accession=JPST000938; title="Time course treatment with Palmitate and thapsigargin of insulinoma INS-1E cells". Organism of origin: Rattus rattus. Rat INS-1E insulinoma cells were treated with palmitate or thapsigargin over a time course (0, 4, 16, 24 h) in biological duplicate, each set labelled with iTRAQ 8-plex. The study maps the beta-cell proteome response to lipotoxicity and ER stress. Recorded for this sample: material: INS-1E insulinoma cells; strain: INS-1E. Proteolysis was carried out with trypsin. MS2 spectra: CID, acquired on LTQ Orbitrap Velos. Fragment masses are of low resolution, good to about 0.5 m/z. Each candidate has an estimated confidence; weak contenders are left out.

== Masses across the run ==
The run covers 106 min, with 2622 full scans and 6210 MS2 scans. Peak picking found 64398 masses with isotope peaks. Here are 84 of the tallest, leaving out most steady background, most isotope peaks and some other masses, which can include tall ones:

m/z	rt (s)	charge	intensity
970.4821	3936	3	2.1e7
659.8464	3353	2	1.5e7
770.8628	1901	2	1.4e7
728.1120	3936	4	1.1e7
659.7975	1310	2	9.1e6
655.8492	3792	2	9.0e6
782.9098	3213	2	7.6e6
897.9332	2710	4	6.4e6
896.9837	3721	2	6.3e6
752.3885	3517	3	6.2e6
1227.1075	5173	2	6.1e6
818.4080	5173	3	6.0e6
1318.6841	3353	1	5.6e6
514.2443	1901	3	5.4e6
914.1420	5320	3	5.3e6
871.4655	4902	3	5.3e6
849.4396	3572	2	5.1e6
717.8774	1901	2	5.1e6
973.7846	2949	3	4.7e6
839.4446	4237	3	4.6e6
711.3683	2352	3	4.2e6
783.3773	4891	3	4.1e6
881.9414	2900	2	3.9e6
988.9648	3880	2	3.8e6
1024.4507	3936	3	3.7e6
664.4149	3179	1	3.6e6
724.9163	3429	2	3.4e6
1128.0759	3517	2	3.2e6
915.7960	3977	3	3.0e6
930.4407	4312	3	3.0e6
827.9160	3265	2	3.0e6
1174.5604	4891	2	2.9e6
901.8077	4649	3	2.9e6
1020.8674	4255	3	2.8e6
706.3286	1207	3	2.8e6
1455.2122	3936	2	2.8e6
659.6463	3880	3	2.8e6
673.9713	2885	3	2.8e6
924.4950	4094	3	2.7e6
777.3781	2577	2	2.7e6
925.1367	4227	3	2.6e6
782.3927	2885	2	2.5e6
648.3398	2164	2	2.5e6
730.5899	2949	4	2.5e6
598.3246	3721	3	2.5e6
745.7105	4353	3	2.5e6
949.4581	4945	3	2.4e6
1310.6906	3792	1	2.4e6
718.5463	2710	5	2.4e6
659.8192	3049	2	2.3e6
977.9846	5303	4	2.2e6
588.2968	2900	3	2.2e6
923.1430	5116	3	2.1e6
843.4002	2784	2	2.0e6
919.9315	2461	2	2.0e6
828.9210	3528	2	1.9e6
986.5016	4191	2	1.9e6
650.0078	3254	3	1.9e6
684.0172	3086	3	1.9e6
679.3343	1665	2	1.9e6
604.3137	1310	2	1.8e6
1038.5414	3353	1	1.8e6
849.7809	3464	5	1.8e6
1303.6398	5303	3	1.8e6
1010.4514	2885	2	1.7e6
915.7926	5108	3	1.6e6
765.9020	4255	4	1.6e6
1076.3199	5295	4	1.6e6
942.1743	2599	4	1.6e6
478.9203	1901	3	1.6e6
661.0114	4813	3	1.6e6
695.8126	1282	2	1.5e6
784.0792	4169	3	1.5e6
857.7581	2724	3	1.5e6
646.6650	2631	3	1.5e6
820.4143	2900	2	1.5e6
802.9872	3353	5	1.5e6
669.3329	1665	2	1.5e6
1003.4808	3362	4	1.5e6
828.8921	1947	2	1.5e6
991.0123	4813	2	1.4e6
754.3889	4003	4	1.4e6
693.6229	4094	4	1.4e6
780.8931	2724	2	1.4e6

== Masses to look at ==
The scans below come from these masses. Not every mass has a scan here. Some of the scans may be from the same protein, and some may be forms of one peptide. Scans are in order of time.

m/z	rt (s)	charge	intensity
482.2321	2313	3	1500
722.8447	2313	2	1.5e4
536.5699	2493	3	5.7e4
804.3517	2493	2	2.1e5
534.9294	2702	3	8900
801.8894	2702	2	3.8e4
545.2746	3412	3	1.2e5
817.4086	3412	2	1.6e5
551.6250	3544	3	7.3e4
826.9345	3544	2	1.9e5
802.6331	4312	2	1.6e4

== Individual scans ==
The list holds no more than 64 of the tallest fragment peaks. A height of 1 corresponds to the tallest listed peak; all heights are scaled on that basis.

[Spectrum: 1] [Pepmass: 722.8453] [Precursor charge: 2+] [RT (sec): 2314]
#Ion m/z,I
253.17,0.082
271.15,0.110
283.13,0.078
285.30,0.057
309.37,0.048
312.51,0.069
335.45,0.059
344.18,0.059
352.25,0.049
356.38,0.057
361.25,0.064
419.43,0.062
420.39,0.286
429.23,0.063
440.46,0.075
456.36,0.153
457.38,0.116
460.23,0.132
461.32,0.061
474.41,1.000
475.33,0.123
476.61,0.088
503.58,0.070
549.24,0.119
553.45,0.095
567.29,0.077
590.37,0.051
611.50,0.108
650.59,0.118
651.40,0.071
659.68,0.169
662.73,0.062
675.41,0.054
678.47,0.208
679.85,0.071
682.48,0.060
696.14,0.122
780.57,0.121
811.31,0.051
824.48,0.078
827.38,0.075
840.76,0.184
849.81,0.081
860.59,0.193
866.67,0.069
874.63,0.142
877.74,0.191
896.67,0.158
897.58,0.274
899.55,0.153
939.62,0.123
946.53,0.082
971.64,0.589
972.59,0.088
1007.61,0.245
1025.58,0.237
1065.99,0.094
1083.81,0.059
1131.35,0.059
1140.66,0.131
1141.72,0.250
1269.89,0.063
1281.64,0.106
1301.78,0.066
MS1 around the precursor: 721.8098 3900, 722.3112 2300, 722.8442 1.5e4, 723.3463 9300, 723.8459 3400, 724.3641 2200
Proposed sequence: [+304.2054]-DEGSYDLGER
Estimated confidence: fairly high
From: Syndecan-2 (Sdc2, P34900, Rattus norvegicus)
Annotated peaks:
y3-17: 344.18
y3: 361.25
b1: 420.39
y4-18: 456.36
y4: 474.41
y4 M+1: 475.33
b2: 549.24
b4-18: 675.41
y8: 896.67
b6: 971.64
b6 M+1: 972.59
y9-18: 1007.61
y9: 1025.58
b8: 1141.72

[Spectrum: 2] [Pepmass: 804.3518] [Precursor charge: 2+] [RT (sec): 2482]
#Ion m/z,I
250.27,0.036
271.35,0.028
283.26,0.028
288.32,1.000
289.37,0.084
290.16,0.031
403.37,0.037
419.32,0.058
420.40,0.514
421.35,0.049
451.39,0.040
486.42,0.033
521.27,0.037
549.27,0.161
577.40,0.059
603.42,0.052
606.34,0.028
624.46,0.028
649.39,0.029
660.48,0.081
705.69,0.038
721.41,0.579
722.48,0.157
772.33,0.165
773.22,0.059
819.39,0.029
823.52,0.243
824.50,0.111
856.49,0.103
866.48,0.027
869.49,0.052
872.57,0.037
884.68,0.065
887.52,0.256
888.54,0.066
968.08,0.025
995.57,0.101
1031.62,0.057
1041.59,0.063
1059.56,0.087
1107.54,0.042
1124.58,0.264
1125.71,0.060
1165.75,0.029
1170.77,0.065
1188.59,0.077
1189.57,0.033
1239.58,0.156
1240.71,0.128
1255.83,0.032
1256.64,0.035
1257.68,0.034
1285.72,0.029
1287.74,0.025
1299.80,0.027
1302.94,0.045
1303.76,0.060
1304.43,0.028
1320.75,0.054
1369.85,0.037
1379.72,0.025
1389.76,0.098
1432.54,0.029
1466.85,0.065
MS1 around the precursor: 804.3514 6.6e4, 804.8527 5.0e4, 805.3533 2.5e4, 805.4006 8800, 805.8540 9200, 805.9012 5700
Proposed sequence: [+304.2054]-DEGDYM[+15.9949]C[+57.0215]ELR
Estimated confidence: high
From: Thy-1 membrane glycoprotein (Thy1, P01830, Rattus norvegicus)
Annotated peaks:
y2-17: 271.35
y2: 288.32
b1: 420.40
b1 M+1: 421.35
b2: 549.27
y4: 577.40
b3: 606.34
b4: 721.41
b4 M+1: 722.48
a5: 856.49
b5-18: 866.48
y6-18: 869.49
y6: 887.52
y6 M+1: 888.54
b6: 1031.62
y8-18: 1041.59
y8: 1059.56
y9: 1188.59
y9 M+1: 1189.57
b8: 1320.75

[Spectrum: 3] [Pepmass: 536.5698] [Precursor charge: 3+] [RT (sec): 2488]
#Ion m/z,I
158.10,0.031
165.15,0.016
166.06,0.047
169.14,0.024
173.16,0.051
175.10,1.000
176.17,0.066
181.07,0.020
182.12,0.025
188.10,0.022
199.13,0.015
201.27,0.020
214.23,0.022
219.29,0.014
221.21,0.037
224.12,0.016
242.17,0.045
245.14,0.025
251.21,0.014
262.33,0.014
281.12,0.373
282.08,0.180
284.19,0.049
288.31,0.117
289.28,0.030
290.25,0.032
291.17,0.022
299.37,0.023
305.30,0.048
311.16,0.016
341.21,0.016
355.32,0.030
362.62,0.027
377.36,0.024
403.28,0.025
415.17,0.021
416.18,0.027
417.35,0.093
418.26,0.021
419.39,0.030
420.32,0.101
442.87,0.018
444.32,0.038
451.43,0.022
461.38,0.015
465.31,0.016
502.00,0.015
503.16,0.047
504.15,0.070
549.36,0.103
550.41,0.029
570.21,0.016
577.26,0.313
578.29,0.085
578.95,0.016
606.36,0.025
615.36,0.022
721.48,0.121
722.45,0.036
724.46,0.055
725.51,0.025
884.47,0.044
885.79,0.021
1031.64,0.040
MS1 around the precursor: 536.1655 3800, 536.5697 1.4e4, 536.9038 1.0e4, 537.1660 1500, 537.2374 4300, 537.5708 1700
Same neutral mass as scan 2, at another charge and at about the same time. The peaks in common include that scan's b1, b2, b3, b4, b6, y2 and y4.
Proposed sequence: [+304.2054]-DEGDYM[+15.9949]C[+57.0215]ELR
Estimated confidence: high
From: Thy-1 membrane glycoprotein (Thy1, P01830, Rattus norvegicus)
Annotated peaks:
y1: 175.10
y2: 288.31
y3: 417.35
y3 M+1: 418.26
b1: 420.32
y6^2: 444.32
b2: 549.36
b2 M+1: 550.41
y4: 577.26
y4 M+1: 578.29
b3: 606.36
b4: 721.48
b4 M+1: 722.45
y5: 724.46
y5 M+1: 725.51
b5: 884.47
b6: 1031.64

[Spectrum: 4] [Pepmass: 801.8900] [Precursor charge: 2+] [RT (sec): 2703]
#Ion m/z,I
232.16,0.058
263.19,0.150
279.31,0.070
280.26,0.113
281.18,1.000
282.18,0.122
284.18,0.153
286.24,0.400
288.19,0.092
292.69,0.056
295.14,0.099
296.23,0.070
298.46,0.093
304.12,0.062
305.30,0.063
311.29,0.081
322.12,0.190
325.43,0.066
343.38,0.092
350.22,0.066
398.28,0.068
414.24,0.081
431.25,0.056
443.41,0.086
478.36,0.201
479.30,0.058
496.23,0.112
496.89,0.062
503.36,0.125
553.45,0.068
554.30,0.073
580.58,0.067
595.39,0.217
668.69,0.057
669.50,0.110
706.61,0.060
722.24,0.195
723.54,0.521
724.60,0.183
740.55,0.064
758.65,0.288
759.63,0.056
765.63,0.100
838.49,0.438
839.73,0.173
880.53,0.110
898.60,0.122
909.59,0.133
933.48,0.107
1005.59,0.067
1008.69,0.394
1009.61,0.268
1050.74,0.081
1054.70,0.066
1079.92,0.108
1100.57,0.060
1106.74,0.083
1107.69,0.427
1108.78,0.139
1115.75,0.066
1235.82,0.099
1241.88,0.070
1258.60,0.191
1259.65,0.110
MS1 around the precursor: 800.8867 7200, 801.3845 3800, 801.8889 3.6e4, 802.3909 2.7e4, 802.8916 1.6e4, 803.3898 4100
Proposed sequence: [+304.2054]-RFDDAVVQSDM[+15.9949]
Estimated confidence: high
From: Heat shock cognate 71 kDa protein (Hspa8, P63018, Rattus norvegicus)
Annotated peaks:
y2-18: 263.19
y2: 281.18
y3-18: 350.22
y4: 496.23
a2: 580.58
y5: 595.39
b3-17: 706.61
b3: 723.54
b3 M+1: 724.60
b4: 838.49
y8: 880.53
b5: 909.59
b6: 1008.69
b6 M+1: 1009.61
b7: 1107.69
b7 M+1: 1108.78
b8: 1235.82

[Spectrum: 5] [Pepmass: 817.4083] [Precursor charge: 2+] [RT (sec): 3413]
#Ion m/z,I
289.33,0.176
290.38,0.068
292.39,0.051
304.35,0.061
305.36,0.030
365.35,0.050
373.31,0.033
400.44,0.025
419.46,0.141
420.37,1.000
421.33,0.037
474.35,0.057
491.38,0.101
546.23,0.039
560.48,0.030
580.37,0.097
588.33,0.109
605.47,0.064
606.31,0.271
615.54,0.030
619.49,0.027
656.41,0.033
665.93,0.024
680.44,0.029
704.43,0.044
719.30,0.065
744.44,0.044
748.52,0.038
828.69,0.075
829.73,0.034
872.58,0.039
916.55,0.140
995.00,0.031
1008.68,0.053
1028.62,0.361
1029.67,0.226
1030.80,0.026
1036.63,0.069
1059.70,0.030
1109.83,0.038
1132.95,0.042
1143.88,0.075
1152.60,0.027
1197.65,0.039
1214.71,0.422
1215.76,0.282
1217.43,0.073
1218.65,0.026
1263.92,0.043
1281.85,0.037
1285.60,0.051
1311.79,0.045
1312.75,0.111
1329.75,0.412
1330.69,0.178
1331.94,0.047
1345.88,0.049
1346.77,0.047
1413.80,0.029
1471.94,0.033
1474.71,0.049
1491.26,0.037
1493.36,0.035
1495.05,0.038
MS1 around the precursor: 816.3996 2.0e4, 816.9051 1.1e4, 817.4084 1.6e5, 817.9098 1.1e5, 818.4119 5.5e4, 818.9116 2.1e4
Proposed sequence: [+304.2054]-N[+0.9840]ADLSTFYQNR
Estimated confidence: high
From: Mitochondrial import receptor subunit TOM70 (Tomm70, Q75Q39, Rattus norvegicus)
Annotated peaks:
y2: 289.33
b1: 420.37
b1 M+1: 421.33
b2-17: 474.35
b2: 491.38
y4: 580.37
b3-18: 588.33
b3: 606.31
b4: 719.30
y6: 828.69
y6 M+1: 829.73
y8: 1028.62
y8 M+1: 1029.67
b7-18: 1036.63
y10-17: 1197.65
y10: 1214.71
y10 M+1: 1215.76
b9: 1345.88
b9 M+1: 1346.77

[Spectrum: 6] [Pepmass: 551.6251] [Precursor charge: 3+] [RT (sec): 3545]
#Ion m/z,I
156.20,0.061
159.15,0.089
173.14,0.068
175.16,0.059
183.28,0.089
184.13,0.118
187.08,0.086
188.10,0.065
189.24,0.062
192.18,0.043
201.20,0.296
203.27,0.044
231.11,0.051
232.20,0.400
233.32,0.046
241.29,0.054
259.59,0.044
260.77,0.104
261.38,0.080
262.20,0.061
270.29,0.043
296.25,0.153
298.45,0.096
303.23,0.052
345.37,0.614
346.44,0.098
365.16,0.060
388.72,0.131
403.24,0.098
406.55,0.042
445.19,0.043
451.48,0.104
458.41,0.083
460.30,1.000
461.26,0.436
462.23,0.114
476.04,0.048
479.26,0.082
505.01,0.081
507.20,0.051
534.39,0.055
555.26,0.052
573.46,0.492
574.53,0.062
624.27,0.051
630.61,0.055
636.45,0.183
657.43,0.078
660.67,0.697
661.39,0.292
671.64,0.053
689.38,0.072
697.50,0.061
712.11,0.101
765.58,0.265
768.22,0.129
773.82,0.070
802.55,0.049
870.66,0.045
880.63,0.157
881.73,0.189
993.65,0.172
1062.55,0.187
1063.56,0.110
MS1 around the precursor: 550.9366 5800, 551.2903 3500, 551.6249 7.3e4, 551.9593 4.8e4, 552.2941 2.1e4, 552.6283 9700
Proposed sequence: [+304.2054]-TTEEDLSIDIGR
Estimated confidence: high
From: Very low-density lipoprotein receptor (Vldlr, P98166, Rattus norvegicus)
Annotated peaks:
y1: 175.16
y2: 232.20
y3: 345.37
b1: 406.55
y8^2: 445.19
y4: 460.30
y5: 573.46
y5 M+1: 574.53
b3: 636.45
y6: 660.67
b4: 765.58
b5: 880.63
b6: 993.65

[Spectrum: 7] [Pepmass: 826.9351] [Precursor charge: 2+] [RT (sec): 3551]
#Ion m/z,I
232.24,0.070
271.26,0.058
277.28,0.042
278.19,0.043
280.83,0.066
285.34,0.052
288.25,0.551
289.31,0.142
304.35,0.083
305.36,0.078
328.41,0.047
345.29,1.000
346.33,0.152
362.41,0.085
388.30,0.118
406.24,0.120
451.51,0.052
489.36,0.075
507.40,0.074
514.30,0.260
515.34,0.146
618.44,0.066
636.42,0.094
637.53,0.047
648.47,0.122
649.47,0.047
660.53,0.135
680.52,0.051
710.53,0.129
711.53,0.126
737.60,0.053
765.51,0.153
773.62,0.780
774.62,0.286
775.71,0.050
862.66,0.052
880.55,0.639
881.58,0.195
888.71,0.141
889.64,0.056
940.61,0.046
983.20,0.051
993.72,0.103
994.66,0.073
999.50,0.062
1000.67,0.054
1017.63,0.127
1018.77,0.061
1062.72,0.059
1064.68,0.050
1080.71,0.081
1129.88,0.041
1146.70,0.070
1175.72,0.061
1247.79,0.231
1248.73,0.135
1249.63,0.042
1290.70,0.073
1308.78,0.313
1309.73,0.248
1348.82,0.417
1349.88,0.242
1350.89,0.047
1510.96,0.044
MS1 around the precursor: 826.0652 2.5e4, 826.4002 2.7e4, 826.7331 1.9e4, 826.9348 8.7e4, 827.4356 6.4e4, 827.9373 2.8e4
Same neutral mass as scan 6, at another charge and at about the same time. Shared peaks include scan 6's b1, b3, b4, b5, b6, y2, y3 and y6.
Proposed sequence: [+304.2054]-TTEEDLSIDIGR
Estimated confidence: high
From: Very low-density lipoprotein receptor (Vldlr, P98166, Rattus norvegicus)
Annotated peaks:
y2: 232.24
y3-17: 328.41
y3: 345.29
b1: 406.24
b2-18: 489.36
b2: 507.40
b3-18: 618.44
b3: 636.42
b3 M+1: 637.53
y6: 660.53
a4: 737.60
b4: 765.51
y7: 773.62
y7 M+1: 774.62
b5-18: 862.66
b5: 880.55
b5 M+1: 881.58
y8: 888.71
y8 M+1: 889.64
b6: 993.72
b6 M+1: 994.66
y9: 1017.63
y9 M+1: 1018.77
b7-18: 1062.72
b7: 1080.71
y10: 1146.70
b8-18: 1175.72
y11: 1247.79
y11 M+1: 1248.73
b9-18: 1290.70
b9: 1308.78
b9 M+1: 1309.73

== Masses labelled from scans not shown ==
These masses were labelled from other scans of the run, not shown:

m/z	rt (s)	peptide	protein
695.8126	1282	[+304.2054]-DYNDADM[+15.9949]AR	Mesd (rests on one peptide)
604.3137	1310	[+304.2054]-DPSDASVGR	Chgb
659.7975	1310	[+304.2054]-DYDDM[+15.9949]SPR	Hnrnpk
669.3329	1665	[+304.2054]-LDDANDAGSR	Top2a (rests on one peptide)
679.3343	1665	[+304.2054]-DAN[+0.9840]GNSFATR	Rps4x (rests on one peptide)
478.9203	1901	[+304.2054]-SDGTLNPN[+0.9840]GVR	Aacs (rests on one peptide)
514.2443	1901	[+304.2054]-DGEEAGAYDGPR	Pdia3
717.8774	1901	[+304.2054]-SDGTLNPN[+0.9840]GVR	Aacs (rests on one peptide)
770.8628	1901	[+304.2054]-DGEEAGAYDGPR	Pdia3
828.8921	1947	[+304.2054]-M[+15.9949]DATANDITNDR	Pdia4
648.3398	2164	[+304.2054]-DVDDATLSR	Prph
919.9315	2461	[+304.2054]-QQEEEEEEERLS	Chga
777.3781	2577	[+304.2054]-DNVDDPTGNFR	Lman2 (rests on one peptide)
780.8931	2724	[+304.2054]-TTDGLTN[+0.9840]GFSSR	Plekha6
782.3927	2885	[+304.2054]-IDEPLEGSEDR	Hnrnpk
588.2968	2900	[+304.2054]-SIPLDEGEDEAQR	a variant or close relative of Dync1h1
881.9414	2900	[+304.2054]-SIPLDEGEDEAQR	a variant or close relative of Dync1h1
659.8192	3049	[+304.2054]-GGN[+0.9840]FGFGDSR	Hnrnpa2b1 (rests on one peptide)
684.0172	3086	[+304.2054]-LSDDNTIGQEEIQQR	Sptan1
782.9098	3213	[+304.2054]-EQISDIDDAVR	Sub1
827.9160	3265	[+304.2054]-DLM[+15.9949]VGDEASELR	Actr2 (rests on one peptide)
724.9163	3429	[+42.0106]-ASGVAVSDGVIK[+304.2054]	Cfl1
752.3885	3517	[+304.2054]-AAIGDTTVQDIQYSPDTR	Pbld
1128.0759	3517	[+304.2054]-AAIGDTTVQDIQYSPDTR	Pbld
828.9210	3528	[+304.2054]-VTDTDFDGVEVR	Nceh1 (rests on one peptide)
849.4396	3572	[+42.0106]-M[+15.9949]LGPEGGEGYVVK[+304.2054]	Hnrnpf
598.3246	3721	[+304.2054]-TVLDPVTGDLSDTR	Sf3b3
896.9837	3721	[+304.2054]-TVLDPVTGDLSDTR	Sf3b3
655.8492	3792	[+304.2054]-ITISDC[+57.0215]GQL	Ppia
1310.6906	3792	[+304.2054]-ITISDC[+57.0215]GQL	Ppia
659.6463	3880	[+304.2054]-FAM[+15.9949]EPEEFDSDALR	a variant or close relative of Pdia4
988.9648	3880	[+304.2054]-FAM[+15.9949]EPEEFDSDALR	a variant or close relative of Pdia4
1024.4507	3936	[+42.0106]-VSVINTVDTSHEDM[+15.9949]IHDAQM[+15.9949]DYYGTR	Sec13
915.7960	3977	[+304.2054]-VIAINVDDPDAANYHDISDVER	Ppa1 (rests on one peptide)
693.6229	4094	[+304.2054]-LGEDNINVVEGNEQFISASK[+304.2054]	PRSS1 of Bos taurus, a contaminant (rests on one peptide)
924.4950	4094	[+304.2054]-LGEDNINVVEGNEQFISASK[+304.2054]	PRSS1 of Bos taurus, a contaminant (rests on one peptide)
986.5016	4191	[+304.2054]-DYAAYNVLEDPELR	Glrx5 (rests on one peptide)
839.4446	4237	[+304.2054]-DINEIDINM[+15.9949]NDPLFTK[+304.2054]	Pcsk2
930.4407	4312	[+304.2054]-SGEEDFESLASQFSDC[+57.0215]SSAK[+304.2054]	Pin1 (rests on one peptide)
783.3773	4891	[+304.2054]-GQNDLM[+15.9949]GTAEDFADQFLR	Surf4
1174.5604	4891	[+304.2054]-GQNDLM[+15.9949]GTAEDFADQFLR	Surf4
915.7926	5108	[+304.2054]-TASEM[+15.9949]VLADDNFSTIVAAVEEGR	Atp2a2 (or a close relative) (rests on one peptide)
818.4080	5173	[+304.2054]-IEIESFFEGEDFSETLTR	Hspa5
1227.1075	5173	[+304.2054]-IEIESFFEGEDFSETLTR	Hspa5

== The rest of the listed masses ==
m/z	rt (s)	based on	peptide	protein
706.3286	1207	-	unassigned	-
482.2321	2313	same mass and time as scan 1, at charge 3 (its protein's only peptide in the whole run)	[+304.2054]-DEGSYDLGER	Sdc2 (rests on one peptide)
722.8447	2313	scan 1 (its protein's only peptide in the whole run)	[+304.2054]-DEGSYDLGER	Sdc2 (rests on one peptide)
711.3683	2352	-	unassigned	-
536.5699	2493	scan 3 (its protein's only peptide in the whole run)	[+304.2054]-DEGDYM[+15.9949]C[+57.0215]ELR	Thy1 (rests on one peptide)
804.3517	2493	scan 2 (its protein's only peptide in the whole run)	[+304.2054]-DEGDYM[+15.9949]C[+57.0215]ELR	Thy1 (rests on one peptide)
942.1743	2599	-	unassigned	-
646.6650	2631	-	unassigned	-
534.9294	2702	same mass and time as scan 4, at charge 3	[+304.2054]-RFDDAVVQSDM[+15.9949]	Hspa8
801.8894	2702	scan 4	[+304.2054]-RFDDAVVQSDM[+15.9949]	Hspa8
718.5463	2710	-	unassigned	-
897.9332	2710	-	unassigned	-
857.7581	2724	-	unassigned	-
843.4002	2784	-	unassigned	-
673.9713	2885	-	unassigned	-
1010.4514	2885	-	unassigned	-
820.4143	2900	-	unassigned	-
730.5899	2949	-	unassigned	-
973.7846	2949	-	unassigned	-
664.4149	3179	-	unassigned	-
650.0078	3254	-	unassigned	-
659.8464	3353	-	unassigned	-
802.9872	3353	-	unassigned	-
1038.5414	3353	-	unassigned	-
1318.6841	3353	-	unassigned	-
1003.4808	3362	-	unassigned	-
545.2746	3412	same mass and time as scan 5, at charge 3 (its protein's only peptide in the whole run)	[+304.2054]-N[+0.9840]ADLSTFYQNR	Tomm70 (rests on one peptide)
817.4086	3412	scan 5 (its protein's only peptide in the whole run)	[+304.2054]-N[+0.9840]ADLSTFYQNR	Tomm70 (rests on one peptide)
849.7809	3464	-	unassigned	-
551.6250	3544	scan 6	[+304.2054]-TTEEDLSIDIGR	Vldlr
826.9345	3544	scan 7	[+304.2054]-TTEEDLSIDIGR	Vldlr
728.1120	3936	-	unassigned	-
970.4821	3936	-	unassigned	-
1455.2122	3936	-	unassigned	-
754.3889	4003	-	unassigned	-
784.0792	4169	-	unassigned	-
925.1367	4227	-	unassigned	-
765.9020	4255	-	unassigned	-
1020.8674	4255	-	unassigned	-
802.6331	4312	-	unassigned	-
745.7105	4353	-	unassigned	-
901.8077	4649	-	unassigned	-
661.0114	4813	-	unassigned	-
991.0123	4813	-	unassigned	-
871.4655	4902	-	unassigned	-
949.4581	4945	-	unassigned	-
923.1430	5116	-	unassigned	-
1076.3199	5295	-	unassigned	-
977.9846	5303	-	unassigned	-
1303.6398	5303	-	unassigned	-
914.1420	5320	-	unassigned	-